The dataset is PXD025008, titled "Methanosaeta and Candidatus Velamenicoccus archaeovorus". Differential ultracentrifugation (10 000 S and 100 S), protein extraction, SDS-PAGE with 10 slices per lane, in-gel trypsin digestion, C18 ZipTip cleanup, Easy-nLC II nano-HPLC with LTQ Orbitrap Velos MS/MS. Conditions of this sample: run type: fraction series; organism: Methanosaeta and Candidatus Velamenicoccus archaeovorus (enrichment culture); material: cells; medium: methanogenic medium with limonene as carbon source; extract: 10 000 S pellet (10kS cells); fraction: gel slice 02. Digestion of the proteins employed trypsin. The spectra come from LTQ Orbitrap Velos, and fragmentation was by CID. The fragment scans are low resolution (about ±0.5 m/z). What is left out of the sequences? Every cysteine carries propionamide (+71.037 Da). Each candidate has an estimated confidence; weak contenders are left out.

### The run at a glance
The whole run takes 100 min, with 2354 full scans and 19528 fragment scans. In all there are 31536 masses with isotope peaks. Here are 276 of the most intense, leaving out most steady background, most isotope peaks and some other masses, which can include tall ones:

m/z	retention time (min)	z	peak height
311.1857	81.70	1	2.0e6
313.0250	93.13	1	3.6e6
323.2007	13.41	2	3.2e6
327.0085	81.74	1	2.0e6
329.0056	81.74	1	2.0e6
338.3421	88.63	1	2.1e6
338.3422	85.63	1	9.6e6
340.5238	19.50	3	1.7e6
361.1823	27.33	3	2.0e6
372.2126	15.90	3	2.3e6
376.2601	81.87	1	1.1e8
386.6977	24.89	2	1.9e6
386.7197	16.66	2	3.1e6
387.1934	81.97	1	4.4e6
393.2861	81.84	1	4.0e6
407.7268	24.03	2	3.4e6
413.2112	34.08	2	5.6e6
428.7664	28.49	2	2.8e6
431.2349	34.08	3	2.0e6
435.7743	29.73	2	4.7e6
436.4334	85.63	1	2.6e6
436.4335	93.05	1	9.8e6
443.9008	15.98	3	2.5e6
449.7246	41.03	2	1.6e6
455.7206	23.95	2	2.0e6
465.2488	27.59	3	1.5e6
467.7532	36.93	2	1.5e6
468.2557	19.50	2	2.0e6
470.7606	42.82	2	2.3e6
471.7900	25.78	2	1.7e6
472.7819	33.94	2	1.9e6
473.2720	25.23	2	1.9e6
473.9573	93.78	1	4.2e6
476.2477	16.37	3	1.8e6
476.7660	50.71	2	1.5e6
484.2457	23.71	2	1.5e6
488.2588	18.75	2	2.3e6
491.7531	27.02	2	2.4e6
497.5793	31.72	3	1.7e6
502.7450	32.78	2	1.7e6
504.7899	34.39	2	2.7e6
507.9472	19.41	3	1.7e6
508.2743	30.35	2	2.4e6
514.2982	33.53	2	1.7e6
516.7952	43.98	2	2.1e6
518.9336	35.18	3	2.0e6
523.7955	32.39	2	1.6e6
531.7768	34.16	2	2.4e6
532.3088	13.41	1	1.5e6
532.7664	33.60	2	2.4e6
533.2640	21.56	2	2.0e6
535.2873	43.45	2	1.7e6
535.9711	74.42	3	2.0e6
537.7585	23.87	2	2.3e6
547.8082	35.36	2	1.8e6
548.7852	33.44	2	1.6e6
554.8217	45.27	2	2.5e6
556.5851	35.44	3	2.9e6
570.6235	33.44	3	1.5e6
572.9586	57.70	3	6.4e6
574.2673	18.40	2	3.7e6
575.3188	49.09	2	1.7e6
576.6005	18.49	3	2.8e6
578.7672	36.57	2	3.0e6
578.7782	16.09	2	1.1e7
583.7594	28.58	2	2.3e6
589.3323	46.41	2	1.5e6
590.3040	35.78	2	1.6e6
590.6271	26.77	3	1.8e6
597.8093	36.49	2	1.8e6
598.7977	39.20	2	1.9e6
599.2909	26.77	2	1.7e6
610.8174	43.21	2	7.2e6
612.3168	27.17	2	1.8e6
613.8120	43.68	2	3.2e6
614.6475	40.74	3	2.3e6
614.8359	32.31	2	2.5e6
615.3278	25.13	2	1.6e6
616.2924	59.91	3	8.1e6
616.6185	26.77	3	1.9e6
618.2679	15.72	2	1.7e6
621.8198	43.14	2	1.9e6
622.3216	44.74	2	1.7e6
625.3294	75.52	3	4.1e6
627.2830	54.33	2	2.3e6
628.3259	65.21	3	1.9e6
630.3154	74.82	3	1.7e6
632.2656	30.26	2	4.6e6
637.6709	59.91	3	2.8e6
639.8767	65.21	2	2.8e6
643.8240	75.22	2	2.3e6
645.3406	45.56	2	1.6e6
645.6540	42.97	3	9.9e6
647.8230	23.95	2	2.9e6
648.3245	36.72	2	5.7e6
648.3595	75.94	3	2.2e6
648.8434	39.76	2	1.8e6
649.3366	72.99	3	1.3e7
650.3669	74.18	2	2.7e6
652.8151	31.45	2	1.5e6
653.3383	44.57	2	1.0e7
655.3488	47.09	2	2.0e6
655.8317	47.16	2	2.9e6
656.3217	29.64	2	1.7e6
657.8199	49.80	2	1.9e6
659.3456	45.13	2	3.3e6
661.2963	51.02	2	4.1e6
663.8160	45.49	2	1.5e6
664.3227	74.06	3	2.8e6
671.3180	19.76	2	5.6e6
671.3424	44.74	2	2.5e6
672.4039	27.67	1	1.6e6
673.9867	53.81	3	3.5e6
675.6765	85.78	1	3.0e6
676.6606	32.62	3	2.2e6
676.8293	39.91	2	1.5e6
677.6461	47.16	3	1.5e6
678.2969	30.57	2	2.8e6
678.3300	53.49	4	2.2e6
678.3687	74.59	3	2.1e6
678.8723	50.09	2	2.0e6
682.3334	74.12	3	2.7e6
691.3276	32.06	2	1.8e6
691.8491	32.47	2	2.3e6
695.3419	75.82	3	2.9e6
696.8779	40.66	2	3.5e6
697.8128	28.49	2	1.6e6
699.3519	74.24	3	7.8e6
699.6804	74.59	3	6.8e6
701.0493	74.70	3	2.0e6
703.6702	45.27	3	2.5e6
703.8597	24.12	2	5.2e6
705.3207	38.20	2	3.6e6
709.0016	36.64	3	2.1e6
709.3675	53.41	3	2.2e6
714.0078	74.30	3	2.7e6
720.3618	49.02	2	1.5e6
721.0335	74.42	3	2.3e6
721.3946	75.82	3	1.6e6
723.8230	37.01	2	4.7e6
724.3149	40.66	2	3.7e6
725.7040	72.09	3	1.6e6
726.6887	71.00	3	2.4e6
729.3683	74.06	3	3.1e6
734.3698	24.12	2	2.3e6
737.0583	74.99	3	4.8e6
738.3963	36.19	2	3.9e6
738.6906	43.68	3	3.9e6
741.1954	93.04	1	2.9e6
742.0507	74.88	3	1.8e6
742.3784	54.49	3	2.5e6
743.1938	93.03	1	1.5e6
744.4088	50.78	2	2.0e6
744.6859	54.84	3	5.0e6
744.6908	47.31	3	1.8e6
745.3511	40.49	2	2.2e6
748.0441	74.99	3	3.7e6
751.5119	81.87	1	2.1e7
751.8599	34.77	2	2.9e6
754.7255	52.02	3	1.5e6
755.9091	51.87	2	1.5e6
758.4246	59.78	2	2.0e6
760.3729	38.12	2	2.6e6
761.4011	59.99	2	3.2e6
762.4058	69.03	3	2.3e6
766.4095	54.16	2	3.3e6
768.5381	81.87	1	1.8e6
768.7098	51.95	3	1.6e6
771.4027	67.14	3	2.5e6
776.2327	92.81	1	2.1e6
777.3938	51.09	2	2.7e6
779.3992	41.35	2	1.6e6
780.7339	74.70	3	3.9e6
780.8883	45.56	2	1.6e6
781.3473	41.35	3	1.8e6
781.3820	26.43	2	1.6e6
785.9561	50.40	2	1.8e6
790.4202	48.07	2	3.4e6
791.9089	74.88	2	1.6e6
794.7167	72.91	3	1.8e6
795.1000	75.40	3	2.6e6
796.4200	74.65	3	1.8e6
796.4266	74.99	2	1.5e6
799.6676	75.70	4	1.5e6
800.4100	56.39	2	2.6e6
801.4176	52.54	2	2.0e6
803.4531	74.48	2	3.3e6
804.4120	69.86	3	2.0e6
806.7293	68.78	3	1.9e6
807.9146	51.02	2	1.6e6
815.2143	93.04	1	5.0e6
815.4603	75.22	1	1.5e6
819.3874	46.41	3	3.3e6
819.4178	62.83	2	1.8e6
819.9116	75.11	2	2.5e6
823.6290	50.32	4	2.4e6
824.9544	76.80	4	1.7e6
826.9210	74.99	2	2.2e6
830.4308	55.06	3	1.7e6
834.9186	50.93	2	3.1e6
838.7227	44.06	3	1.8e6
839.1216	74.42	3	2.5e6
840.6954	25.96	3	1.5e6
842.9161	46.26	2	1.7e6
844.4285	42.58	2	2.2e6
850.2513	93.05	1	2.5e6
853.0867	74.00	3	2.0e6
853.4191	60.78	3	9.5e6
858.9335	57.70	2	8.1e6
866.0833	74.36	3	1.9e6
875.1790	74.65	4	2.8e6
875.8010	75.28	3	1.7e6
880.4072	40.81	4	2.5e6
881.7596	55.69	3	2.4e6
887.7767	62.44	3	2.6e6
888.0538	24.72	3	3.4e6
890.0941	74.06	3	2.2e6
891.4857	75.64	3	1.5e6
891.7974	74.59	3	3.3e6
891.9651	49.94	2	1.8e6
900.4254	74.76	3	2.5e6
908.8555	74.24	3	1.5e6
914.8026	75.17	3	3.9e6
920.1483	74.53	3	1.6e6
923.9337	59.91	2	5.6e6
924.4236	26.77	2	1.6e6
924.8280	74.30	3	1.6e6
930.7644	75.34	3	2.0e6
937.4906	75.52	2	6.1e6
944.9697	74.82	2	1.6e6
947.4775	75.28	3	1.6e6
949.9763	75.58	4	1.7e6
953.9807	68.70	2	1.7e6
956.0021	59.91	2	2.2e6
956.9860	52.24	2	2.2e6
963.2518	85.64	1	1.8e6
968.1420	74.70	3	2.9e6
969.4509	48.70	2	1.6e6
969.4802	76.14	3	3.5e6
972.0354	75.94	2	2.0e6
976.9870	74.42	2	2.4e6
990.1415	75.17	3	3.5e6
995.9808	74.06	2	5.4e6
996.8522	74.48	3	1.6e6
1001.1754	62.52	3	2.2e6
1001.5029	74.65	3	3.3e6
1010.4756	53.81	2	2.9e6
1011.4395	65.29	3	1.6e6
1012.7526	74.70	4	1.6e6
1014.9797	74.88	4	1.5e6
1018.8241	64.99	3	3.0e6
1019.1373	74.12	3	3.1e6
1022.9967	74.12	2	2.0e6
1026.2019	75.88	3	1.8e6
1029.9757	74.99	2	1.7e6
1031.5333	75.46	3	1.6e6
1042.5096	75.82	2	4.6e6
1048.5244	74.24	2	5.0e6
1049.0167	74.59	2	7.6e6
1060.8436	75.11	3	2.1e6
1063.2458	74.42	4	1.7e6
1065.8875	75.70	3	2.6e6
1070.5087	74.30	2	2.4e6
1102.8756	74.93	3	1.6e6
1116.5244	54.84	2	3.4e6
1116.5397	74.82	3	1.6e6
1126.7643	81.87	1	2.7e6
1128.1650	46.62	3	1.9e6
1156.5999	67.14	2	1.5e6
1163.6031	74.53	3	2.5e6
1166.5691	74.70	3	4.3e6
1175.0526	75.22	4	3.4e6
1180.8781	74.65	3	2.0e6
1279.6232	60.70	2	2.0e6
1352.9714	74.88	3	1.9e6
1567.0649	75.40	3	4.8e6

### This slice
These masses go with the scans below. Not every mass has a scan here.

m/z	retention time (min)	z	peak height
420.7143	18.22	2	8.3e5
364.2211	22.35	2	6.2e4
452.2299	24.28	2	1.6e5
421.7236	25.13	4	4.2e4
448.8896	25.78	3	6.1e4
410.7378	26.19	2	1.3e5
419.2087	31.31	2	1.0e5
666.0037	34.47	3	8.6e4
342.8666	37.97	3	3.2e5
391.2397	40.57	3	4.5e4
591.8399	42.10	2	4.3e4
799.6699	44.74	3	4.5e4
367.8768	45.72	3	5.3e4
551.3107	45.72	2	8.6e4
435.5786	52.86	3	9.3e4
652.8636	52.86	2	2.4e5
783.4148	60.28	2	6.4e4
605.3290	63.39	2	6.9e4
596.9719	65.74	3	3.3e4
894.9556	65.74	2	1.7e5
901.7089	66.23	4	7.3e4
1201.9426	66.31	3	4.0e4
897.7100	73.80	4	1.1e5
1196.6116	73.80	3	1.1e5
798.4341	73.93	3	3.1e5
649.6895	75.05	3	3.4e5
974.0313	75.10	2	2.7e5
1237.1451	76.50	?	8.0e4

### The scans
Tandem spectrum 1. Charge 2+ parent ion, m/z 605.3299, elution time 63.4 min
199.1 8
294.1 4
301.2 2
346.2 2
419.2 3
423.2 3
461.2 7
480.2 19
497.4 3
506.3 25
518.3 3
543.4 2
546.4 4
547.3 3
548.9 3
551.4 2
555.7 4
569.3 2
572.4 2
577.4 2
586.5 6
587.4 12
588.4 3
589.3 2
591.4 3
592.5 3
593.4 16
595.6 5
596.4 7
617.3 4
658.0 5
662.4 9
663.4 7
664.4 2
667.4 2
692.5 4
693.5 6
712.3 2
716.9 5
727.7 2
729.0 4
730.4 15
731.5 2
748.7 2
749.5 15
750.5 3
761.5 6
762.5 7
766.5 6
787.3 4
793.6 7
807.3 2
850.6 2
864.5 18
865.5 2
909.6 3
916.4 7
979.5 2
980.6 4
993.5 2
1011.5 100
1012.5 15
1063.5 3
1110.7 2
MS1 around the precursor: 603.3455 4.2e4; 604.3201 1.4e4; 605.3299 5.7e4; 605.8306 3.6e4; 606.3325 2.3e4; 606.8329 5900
First choice: VVFDGVLGEFK (almost certain, 99%)
Assigned peaks: 199.1 = b2, 294.1 = y2, 346.2 = b3, 423.2 = y3, 461.2 = b4, 480.2 = y4, 506.3 = y9++, 518.3 = b5, 593.4 = y5, 617.3 = b6, 692.5 = y6, 730.4 = b7, 749.5 = y7, 750.5 = y7 isotope, 864.5 = y8, 865.5 = y8 isotope, 916.4 = b9, 993.5 = y9-H2O, 1011.5 = y9, 1012.5 = y9 isotope, 1063.5 = b10, 1110.7 = y10

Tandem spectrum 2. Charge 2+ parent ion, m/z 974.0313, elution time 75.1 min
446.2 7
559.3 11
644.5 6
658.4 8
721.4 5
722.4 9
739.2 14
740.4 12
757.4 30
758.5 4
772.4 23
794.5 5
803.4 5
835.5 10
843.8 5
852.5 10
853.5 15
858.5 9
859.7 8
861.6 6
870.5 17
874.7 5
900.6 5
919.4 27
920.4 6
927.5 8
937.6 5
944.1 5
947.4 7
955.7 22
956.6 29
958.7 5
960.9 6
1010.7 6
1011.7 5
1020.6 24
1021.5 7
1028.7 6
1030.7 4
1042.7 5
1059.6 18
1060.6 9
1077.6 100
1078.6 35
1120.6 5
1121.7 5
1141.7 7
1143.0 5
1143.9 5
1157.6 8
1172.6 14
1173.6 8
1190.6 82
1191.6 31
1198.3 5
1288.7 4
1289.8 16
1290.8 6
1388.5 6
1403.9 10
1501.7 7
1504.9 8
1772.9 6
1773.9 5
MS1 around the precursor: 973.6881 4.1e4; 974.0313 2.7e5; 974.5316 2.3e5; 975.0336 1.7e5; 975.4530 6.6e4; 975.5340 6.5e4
First choice: LDITTNVLGTFNVLEAAR (almost certain, 99%)
Assigned peaks: 446.2 = y4, 559.3 = y5, 757.4 = b7, 758.5 = b7 isotope, 772.4 = y7, 794.5 = y15-H2O++, 803.4 = y15++, 852.5 = b8-H2O, 853.5 = b8-NH3, 870.5 = b8, 919.4 = y8, 920.4 = y8 isotope, 927.5 = b9, 1010.7 = b10-H2O, 1020.6 = y9, 1021.5 = y9 isotope, 1028.7 = b10, 1059.6 = y10-H2O, 1060.6 = y10-H2O isotope, 1077.6 = y10, 1078.6 = y10 isotope, 1157.6 = b11-H2O, 1172.6 = y11-H2O, 1190.6 = y11, 1191.6 = y11 isotope, 1289.8 = y12, 1290.8 = y12 isotope, 1403.9 = y13, 1501.7 = b14, 1504.9 = y14, 1772.9 = b17, 1773.9 = b17 isotope

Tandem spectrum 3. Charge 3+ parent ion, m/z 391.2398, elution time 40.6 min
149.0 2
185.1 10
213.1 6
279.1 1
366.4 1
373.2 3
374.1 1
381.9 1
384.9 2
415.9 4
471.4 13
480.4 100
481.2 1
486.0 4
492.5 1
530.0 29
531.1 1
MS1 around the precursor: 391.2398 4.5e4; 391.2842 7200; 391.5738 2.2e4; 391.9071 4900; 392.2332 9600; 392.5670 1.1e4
First choice: IVEVSLDKLR (almost certain, 99%)
Assigned peaks: 185.1 = a2, 213.1 = b2, 471.4 = y8-H2O++ or y8-NH3++, 480.4 = y8++, 530.0 = y9++

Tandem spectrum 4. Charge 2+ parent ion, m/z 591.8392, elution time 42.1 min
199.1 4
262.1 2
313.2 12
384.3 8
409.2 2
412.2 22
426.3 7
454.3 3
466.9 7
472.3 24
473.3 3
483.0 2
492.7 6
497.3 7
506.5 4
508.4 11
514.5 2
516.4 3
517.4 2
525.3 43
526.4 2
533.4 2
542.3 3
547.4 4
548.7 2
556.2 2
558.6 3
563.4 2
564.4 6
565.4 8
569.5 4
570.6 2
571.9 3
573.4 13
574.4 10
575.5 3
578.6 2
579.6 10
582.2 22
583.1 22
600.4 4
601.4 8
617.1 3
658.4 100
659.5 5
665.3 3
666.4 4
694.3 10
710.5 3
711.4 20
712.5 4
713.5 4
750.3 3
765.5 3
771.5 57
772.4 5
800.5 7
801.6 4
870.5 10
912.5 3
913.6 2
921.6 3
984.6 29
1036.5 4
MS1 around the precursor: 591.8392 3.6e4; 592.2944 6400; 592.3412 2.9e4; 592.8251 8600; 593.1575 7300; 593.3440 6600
First choice: VVNVLGEPIDK (almost certain, 99%)
Assigned peaks: 199.1 = b2, 262.1 = y2, 313.2 = b3, 384.3 = a4, 412.2 = b4, 454.3 = y4-H2O, 472.3 = y4, 473.3 = y4 isotope, 497.3 = a5, 508.4 = b5-NH3, 525.3 = b5, 526.4 = b5 isotope, 542.3 = y10++, 564.4 = b6-H2O, 565.4 = b6-NH3, 582.2 = b6, 583.1 = p-H2O++, 601.4 = y5, 658.4 = y6, 659.5 = y6 isotope, 711.4 = b7, 712.5 = b7 isotope, 771.5 = y7, 772.4 = y7 isotope, 870.5 = y8, 921.6 = b9, 984.6 = y9, 1036.5 = b10

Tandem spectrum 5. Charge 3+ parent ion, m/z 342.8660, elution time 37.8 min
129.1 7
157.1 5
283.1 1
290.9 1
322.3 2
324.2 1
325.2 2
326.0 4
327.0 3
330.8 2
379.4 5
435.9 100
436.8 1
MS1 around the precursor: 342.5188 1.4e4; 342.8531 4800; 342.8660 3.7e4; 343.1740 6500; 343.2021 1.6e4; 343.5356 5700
First choice: GVLNFHALR (highly likely, 90%)
Assigned peaks: 129.1 = a2, 157.1 = b2, 379.4 = y6++, 435.9 = y7++

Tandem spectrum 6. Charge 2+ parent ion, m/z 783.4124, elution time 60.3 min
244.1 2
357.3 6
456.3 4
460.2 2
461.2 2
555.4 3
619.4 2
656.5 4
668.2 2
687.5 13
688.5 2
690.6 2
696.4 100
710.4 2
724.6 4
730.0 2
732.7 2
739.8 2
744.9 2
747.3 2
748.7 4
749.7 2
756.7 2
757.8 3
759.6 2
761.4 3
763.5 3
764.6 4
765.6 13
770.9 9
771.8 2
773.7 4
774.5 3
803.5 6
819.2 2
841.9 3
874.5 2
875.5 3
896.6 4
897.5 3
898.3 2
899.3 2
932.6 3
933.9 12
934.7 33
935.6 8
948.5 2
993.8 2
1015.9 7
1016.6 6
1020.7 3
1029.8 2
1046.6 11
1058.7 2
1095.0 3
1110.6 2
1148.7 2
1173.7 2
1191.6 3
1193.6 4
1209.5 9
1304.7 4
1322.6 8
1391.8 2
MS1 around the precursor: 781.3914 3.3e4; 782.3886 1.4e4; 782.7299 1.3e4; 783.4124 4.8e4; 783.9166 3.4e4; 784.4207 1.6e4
First choice: SSPTFNEFTVVLPK (almost certain, 99%)
Assigned peaks: 357.3 = y3, 456.3 = y4, 555.4 = y5, 656.5 = y6, 687.5 = y12-H2O++, 696.4 = y12++, 803.5 = y7, 932.6 = y8, 1046.6 = y9, 1110.6 = b10, 1191.6 = b11-H2O, 1193.6 = y10, 1209.5 = b11, 1304.7 = b12-H2O, 1322.6 = b12, 1391.8 = y12

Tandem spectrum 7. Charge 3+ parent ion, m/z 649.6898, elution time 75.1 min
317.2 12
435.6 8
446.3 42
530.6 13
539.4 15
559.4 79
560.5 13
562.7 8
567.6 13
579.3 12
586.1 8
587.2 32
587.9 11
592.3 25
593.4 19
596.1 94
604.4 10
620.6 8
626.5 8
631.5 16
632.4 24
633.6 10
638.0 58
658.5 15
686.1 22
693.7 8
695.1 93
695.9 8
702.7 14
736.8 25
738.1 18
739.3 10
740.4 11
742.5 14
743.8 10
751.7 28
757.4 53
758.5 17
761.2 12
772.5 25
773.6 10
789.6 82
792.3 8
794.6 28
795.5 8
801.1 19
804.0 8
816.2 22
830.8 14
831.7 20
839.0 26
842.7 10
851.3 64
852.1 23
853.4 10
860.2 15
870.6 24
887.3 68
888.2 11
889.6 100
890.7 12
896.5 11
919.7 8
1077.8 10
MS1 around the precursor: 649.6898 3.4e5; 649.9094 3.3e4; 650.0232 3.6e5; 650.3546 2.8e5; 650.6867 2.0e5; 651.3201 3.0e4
Same neutral mass as scan 2, at another charge and at about the same time. Shared peaks include that scan's b7, b8, y4, y5, y7 and y8.
First choice: LDITTNVLGTFNVLEAAR (almost certain, 99%)
Assigned peaks: 317.2 = y3, 446.3 = y4, 539.4 = y10++, 559.4 = y5, 560.5 = y5 isotope, 579.3 = b11-H2O++, 596.1 = y11++, 658.5 = y6, 686.1 = b13-H2O++, 693.7 = y13-H2O++, 695.1 = b13++, 702.7 = y13++, 740.4 = b7-NH3, 742.5 = b14-H2O++, 751.7 = b14++, 757.4 = b7, 758.5 = b7 isotope, 772.5 = y7, 773.6 = y7 isotope, 816.2 = b15++, 851.3 = b16++ or y16-H2O++, 860.2 = y16++, 870.6 = b8, 887.3 = b17++, 919.7 = y8

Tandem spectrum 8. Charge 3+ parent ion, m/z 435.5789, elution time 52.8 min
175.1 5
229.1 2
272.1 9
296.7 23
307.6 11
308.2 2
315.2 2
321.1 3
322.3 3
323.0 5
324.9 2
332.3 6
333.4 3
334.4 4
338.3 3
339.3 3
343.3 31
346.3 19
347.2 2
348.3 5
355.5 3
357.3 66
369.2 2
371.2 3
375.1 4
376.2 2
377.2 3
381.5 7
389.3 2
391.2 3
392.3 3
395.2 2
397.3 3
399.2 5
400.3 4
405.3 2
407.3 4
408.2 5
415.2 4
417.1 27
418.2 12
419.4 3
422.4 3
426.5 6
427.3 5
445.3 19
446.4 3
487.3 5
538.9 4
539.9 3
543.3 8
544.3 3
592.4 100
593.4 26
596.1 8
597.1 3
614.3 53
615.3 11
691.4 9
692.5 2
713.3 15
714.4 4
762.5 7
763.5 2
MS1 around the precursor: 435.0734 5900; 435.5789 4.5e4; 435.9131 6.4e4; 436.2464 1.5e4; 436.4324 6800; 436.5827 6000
First choice: LDSVQAVFLNAK (almost certain, 99%)
Assigned peaks: 229.1 = b2, 272.1 = b5++, 296.7 = y5++, 307.6 = b6++, 332.3 = y3, 346.3 = y6++, 357.3 = b7++, 397.3 = b4-H2O, 415.2 = b4, 445.3 = y4, 446.4 = y4 isotope, 543.3 = b5, 592.4 = y5, 593.4 = y5 isotope, 614.3 = b6, 615.3 = b6 isotope, 691.4 = y6, 692.5 = y6 isotope, 713.3 = b7, 714.4 = b7 isotope, 762.5 = y7, 763.5 = y7 isotope

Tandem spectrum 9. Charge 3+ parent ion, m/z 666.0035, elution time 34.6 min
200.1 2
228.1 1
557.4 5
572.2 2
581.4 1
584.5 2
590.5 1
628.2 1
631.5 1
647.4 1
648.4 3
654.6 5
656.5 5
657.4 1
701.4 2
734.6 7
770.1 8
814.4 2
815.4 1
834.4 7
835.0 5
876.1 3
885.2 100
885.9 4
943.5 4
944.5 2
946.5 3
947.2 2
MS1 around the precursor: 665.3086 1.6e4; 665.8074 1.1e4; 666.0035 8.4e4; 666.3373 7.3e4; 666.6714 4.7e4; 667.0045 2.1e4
First choice: NITEAGTSYSVLQGNDKAK (about even, 60%)
Assigned peaks: 557.4 = y5-H2O, 734.6 = y14++, 770.1 = y15++, 834.4 = y16++, 876.1 = y17-H2O++, 885.2 = y17++

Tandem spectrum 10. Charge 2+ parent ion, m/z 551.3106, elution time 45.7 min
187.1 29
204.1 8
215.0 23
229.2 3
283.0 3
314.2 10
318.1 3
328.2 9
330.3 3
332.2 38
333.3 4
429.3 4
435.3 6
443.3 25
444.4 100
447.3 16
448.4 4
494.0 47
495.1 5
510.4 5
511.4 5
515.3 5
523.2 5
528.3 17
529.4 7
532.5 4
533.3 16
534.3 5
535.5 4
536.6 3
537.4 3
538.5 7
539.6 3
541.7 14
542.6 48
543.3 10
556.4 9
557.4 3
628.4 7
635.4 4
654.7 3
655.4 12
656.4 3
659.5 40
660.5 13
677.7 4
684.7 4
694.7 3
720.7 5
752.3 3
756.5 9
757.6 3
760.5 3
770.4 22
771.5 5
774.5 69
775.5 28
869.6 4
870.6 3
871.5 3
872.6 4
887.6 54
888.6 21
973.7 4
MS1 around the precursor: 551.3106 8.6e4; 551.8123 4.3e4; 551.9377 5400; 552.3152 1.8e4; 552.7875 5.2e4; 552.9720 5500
First choice: DVLDLVDKGK (almost certain, 99%)
Assigned peaks: 187.1 = a2 or y2-NH3, 204.1 = y2, 215.0 = b2, 314.2 = y3-H2O, 328.2 = b3, 330.3 = y6++, 332.2 = y3, 429.3 = y4-H2O, 443.3 = b4, 444.4 = y8++, 447.3 = y4, 448.4 = y4 isotope, 494.0 = y9++, 528.3 = a5 or y5-H2O, 542.6 = p-H2O++, 556.4 = b5, 557.4 = b5 isotope, 655.4 = b6, 656.4 = b6 isotope, 659.5 = y6, 660.5 = y6 isotope, 756.5 = y7-H2O, 757.6 = y7-H2O isotope, 770.4 = b7, 771.5 = b7 isotope, 774.5 = y7, 775.5 = y7 isotope, 869.6 = y8-H2O, 887.6 = y8, 888.6 = y8 isotope

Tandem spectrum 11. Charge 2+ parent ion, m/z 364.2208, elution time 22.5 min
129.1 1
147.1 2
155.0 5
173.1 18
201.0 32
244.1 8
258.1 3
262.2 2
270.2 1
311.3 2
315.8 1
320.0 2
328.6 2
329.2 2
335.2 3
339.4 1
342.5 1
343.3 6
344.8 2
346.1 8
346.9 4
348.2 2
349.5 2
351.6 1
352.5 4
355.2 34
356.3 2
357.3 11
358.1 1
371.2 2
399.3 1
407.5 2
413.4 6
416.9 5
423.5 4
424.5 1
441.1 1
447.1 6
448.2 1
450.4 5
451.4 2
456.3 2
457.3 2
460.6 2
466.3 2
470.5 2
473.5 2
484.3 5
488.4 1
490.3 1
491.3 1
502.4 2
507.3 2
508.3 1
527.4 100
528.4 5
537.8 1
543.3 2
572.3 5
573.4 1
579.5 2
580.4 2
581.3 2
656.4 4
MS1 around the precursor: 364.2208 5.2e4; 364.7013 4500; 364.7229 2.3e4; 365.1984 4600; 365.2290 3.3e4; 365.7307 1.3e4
First choice: AEGILPK (almost certain, 99%)
Assigned peaks: 173.1 = a2, 201.0 = b2, 244.1 = y2, 258.1 = b3, 355.2 = p-H2O++, 357.3 = y3, 371.2 = b4, 456.3 = a5, 470.5 = y4, 484.3 = b5, 527.4 = y5, 528.4 = y5 isotope, 656.4 = y6

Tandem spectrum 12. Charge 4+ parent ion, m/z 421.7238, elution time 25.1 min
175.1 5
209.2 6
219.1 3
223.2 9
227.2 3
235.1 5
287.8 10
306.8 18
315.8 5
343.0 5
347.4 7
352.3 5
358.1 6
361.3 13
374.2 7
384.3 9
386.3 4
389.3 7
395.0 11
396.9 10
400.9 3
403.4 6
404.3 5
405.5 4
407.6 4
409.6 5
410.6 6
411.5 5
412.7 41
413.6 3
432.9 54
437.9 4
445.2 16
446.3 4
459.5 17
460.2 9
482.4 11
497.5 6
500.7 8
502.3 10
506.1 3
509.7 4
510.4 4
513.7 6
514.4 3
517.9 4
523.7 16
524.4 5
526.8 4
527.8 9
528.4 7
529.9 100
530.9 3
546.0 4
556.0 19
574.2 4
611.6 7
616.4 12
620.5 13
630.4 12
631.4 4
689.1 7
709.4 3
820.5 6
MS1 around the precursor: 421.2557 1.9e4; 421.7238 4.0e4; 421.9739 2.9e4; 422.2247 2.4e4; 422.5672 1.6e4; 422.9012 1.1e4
First choice: PPLHEFVPHQQQAR (almost certain, 99%)
Assigned peaks: 175.1 = y1, 223.2 = b4++, 287.8 = b5++, 361.3 = b6++, 374.2 = y3, 384.3 = y6++, 395.0 = b10+++, 432.9 = y7++, 445.2 = b4, 446.3 = b4 isotope, 459.5 = b8++, 482.4 = y8++, 502.3 = y4, 527.8 = b9++, 529.9 = y13+++, 556.0 = y9++, 574.2 = b5, 620.5 = y10++, 630.4 = y5, 631.4 = y5 isotope, 820.5 = b7

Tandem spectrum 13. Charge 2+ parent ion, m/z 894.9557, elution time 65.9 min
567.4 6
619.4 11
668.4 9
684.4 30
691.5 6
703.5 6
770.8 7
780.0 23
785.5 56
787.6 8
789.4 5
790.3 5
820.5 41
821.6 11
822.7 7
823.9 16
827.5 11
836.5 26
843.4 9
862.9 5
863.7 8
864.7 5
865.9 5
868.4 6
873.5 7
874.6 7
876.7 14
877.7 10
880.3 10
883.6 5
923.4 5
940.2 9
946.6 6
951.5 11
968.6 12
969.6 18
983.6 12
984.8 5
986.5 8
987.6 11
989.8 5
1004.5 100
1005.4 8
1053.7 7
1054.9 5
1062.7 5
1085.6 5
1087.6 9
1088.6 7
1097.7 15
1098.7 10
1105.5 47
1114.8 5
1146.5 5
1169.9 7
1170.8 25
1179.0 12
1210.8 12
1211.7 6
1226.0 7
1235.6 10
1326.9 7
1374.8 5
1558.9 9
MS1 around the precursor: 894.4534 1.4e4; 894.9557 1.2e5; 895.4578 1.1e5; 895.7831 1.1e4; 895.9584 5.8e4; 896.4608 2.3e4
First choice: DVSLYLNYPLYSNAR at M+1 (almost certain, 99%)
Assigned peaks: 691.5 = b6, 820.5 = y7, 821.6 = y7 isotope, 951.5 = b8-NH3, 968.6 = b8, 983.6 = y8, 984.8 = y8 isotope, 1097.7 = y9, 1098.7 = y9 isotope, 1210.8 = y10, 1211.7 = y10 isotope

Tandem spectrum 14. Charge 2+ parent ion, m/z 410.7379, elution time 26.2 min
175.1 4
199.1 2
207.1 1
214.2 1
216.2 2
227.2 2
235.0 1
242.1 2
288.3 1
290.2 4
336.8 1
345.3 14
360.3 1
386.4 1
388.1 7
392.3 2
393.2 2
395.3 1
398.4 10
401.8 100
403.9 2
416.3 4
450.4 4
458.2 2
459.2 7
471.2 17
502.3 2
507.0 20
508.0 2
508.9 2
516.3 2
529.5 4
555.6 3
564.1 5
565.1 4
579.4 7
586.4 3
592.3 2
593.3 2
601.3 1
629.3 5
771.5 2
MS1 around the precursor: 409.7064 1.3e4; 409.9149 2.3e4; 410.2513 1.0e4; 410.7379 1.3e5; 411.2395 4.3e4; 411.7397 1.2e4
First choice: QLYAGIR (highly likely, 90%)
Assigned peaks: 175.1 = y1, 242.1 = b2, 288.3 = y2, 290.2 = y5++, 345.3 = y3, 388.1 = b3-NH3, 401.8 = p-H2O++, 416.3 = y4, 459.2 = b4-NH3, 579.4 = y5, 629.3 = b6-NH3

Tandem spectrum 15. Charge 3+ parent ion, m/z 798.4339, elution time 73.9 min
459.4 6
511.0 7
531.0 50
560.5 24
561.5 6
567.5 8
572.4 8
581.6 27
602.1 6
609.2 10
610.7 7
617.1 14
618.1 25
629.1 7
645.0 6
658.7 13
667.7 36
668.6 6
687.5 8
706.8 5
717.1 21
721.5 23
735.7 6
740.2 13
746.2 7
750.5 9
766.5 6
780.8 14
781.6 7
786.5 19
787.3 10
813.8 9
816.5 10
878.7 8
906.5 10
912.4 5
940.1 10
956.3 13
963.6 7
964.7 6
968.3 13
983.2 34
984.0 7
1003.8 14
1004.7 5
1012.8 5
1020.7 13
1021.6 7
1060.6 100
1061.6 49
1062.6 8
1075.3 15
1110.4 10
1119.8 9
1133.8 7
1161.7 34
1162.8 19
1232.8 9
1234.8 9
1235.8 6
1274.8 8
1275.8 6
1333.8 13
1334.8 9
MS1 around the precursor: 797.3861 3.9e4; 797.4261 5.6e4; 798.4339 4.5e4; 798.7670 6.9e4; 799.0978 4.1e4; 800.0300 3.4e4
First choice: ITHIDAVGVNVLTPFEDIANVR (almost certain, 99%)
Assigned peaks: 459.4 = y4, 511.0 = b10++, 531.0 = y9++, 560.5 = b11++, 572.4 = y5, 581.6 = y10++, 617.1 = b12++, 629.1 = y11-H2O++, 658.7 = b13-H2O++, 667.7 = b13++, 687.5 = y6 or y12++, 750.5 = b7, 780.8 = b15-H2O++, 816.5 = y7, 906.5 = b9, 956.3 = y18-H2O++, 963.6 = y8, 968.3 = b18++, 1003.8 = b19++, 1020.7 = b10, 1060.6 = y9, 1061.6 = y9 isotope, 1110.4 = b21++, 1119.8 = b11, 1161.7 = y10, 1162.8 = y10 isotope, 1232.8 = b12, 1274.8 = y11, 1275.8 = y11 isotope, 1333.8 = b13, 1334.8 = b13 isotope

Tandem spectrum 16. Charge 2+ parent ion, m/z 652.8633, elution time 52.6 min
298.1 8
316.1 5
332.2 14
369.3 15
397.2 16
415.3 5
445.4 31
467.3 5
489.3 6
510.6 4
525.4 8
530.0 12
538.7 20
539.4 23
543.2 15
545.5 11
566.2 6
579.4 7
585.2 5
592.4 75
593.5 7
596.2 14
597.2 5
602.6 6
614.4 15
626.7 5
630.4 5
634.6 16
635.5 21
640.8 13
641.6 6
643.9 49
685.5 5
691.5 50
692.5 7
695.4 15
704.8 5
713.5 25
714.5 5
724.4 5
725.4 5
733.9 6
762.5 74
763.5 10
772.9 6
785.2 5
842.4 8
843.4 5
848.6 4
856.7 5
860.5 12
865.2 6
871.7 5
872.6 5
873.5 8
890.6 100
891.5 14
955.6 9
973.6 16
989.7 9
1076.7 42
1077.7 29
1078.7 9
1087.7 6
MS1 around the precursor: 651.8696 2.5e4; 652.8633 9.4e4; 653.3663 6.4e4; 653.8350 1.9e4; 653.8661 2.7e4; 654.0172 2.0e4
Same neutral mass as scan 8, in a different charge state and at about the same time. Shared peaks include scan 8's b5, b6, b7, y3, y4, y5, y6 and y7.
First choice: LDSVQAVFLNAK (almost certain, 99%)
Assigned peaks: 298.1 = b3-H2O, 316.1 = b3, 332.2 = y3, 415.3 = b4, 445.4 = y4, 525.4 = b5-H2O, 530.0 = y10-H2O++, 543.2 = b5, 592.4 = y5, 593.5 = y5 isotope, 614.4 = b6, 643.9 = p-H2O++, 685.5 = a7, 691.5 = y6, 692.5 = y6 isotope, 695.4 = b7-H2O, 713.5 = b7, 714.5 = b7 isotope, 762.5 = y7, 763.5 = y7 isotope, 842.4 = b8-H2O, 843.4 = b8-H2O isotope, 860.5 = b8, 873.5 = y8-NH3, 890.6 = y8, 891.5 = y8 isotope, 955.6 = b9-H2O, 973.6 = b9, 989.7 = y9, 1076.7 = y10, 1077.7 = y10 isotope, 1087.7 = b10

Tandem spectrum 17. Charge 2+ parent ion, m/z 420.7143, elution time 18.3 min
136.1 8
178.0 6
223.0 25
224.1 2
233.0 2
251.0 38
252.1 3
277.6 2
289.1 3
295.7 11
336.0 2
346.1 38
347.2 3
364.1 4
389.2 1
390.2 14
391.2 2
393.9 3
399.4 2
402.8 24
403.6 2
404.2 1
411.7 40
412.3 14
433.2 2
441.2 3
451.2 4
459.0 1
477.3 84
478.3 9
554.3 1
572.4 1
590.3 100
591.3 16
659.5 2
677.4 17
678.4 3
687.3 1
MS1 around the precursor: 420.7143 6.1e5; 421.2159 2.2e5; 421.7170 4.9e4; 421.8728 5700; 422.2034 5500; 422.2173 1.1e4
First choice: YSISTNR (almost certain, 99%)
Assigned peaks: 223.0 = a2, 233.0 = b2-H2O, 251.0 = b2, 289.1 = y2, 295.7 = y5++, 346.1 = b3-H2O, 364.1 = b3, 390.2 = y3, 391.2 = y3 isotope, 411.7 = p-H2O++, 433.2 = b4-H2O, 451.2 = b4, 477.3 = y4, 478.3 = y4 isotope, 590.3 = y5, 591.3 = y5 isotope, 677.4 = y6, 678.4 = y6 isotope

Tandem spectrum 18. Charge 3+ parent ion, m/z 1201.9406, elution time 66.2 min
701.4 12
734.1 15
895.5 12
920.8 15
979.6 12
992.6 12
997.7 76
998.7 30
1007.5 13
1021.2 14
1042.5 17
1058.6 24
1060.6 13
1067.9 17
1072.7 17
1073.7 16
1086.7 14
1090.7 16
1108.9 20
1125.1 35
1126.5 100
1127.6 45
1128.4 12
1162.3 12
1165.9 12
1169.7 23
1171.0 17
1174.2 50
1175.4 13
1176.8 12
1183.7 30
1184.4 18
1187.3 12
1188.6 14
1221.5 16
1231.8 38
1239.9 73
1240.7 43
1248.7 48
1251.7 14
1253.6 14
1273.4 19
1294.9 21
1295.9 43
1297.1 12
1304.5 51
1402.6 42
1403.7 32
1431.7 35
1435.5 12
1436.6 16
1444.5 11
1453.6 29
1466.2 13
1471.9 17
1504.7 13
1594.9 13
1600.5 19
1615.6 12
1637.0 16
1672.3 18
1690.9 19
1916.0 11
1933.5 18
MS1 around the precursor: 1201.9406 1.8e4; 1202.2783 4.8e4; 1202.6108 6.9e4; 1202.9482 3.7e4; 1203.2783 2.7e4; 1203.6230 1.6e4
First choice: VVLVNSNPATIM(+15.99)TDPQFADATYIEPVTPEVVEK (about even, 60%)
Assigned peaks: 979.6 = y9-H2O, 997.7 = y9, 998.7 = y9 isotope, 1090.7 = b11-H2O, 1108.9 = b11, 1126.5 = y10, 1127.6 = y10 isotope, 1174.2 = b22-H2O++, 1175.4 = y21++, 1239.9 = y11 or b23++, 1248.7 = y22++, 1304.5 = b24++, 1402.6 = b26++, 1471.9 = b14, 1615.6 = b30++

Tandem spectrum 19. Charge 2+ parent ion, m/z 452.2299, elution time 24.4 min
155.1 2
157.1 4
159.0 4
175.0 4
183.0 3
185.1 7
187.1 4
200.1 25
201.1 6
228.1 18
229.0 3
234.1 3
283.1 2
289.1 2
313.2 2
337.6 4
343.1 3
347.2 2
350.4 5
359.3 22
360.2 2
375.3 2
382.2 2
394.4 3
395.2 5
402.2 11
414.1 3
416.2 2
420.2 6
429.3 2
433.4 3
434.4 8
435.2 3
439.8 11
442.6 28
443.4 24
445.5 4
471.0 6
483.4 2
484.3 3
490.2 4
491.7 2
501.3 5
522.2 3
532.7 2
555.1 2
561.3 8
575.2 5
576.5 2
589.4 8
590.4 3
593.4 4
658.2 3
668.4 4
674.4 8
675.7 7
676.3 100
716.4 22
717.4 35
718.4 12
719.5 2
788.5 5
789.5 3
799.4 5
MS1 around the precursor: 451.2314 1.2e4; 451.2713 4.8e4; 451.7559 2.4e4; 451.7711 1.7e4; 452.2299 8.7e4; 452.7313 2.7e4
First choice: NIDADSIR (highly likely, 90%)
Assigned peaks: 157.1 = y1-H2O, 175.0 = y1, 200.1 = a2, 228.1 = b2, 343.1 = b3, 375.3 = y3, 414.1 = b4, 490.2 = y4, 561.3 = y5, 658.2 = y6-H2O, 676.3 = y6

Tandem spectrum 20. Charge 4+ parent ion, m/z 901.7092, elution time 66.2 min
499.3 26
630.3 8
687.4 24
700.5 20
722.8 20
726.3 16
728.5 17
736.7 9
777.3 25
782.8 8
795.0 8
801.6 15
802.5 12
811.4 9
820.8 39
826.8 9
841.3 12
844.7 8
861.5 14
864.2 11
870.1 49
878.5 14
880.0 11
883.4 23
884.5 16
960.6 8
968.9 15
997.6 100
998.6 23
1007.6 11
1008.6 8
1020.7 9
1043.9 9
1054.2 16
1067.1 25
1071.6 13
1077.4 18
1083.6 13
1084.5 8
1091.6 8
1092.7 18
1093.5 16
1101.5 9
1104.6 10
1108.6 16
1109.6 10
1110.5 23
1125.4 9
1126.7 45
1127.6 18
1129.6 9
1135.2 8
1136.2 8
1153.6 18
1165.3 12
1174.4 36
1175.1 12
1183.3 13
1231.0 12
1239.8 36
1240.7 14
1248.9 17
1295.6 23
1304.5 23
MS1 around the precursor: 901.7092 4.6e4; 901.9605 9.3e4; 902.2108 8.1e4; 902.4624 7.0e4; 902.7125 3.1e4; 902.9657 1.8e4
First choice: VVLVNSNPATIM(+15.99)TDPQFADATYIEPVTPEVVEK (highly likely, 90%)
Assigned peaks: 700.5 = y6, 801.6 = y7, 997.6 = y9, 998.6 = y9 isotope, 1067.1 = y19++, 1092.7 = b21-H2O++, 1101.5 = b21++, 1108.6 = b11 or y10-H2O, 1126.7 = y10, 1127.6 = y10 isotope, 1175.1 = y21++, 1183.3 = b22++, 1239.8 = y11, 1240.7 = y11 isotope, 1248.9 = y22++

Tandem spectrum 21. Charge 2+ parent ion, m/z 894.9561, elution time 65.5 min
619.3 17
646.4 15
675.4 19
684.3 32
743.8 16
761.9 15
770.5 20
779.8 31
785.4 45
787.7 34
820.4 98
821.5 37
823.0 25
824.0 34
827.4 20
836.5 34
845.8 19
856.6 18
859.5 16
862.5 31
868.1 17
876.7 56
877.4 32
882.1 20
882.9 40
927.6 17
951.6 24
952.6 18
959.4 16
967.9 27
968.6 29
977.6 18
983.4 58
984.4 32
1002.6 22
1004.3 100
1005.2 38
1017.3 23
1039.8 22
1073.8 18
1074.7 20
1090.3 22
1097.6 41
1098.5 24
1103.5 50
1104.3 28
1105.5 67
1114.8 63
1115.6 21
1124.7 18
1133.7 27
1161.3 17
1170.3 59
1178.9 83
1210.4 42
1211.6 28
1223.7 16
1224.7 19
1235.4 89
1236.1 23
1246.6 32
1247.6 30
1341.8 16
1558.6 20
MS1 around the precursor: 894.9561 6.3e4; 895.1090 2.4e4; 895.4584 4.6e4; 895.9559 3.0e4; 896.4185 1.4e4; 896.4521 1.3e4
First choice: DVSLYLNYPLYSNAR at M+1 (almost certain, 99%)
Assigned peaks: 743.8 = y12++, 787.7 = y13++, 820.4 = y7, 821.5 = y7 isotope, 968.6 = b8, 983.4 = y8, 984.4 = y8 isotope, 1097.6 = y9, 1098.5 = y9 isotope, 1210.4 = y10, 1211.6 = y10 isotope

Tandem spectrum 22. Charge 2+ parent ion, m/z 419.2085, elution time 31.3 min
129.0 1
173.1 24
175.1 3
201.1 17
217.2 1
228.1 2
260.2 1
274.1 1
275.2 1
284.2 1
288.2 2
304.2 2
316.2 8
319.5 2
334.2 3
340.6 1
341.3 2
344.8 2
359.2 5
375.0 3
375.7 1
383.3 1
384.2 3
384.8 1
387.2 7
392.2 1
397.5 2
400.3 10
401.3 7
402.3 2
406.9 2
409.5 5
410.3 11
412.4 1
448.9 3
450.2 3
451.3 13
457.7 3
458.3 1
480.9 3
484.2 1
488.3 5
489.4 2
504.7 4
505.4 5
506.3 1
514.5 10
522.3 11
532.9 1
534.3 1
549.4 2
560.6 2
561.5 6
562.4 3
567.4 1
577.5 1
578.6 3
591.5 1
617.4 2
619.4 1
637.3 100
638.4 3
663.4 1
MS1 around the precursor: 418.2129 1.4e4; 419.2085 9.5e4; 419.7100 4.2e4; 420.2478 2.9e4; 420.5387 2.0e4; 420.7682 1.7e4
First choice: SLDAFER (almost certain, 99%)
Assigned peaks: 173.1 = a2, 175.1 = y1, 201.1 = b2, 304.2 = y2, 316.2 = b3, 359.2 = a4, 387.2 = b4, 410.3 = p-H2O++, 451.3 = y3, 522.3 = y4, 637.3 = y5, 638.4 = y5 isotope

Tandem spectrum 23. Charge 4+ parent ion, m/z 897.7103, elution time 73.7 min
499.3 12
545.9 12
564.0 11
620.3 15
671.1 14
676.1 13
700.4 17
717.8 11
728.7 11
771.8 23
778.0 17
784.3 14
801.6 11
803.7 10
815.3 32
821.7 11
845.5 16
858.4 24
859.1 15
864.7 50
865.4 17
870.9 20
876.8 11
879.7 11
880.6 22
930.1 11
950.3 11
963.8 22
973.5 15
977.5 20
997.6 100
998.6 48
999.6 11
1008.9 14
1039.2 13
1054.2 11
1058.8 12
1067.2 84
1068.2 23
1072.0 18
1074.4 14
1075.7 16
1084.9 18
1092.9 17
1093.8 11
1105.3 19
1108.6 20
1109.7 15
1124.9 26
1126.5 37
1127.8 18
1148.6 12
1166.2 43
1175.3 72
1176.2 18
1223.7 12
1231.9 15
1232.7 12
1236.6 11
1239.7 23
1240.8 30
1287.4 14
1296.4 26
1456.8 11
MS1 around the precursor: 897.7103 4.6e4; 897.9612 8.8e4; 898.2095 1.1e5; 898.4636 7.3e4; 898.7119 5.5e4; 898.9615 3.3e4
Against scan 20, this peptide measures about 16.00 Da lighter. The peaks in common include scan 20's y6, y9, y10 and y19++. Moved by the same mass, divided by the ion's charge: scan 20's y22++ to 1240.8.
First choice: VVLVNSNPATIMTDPQFADATYIEPVTPEVVEK (highly likely, 90%)
Assigned peaks: 499.3 = y9++, 564.0 = y10++, 700.4 = y6, 845.5 = y15++, 950.3 = b18++, 977.5 = b10-H2O, 997.6 = y9, 998.6 = y9 isotope, 1067.2 = y19++, 1108.6 = b11 or y10-H2O, 1124.9 = y20++, 1126.5 = y10, 1166.2 = b22-H2O++ or y21-H2O++, 1175.3 = y21++ or b22++, 1239.7 = y11 or b12, 1240.8 = y22++, 1296.4 = b24++

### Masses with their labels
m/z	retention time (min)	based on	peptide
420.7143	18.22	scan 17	YSISTNR
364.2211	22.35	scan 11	AEGILPK
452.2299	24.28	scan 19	NIDADSIR
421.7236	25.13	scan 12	PPLHEFVPHQQQAR
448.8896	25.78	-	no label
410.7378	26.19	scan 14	QLYAGIR
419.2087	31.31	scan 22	SLDAFER
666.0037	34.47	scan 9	NITEAGTSYSVLQGNDKAK (uncertain)
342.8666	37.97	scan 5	GVLNFHALR
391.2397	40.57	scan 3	IVEVSLDKLR
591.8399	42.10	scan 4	VVNVLGEPIDK
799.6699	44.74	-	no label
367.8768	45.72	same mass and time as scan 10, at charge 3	DVLDLVDKGK
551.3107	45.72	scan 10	DVLDLVDKGK
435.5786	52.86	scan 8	LDSVQAVFLNAK
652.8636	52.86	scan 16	LDSVQAVFLNAK
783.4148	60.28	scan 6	SSPTFNEFTVVLPK
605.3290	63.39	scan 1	VVFDGVLGEFK
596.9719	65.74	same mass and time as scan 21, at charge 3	DVSLYLNYPLYSNAR at M+1
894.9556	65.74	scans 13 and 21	DVSLYLNYPLYSNAR at M+1
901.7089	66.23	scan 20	VVLVNSNPATIM(+15.99)TDPQFADATYIEPVTPEVVEK
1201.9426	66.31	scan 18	VVLVNSNPATIM(+15.99)TDPQFADATYIEPVTPEVVEK (uncertain)
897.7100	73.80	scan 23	VVLVNSNPATIMTDPQFADATYIEPVTPEVVEK
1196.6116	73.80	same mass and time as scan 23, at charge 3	VVLVNSNPATIMTDPQFADATYIEPVTPEVVEK
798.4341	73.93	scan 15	ITHIDAVGVNVLTPFEDIANVR
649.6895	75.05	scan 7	LDITTNVLGTFNVLEAAR
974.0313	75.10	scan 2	LDITTNVLGTFNVLEAAR
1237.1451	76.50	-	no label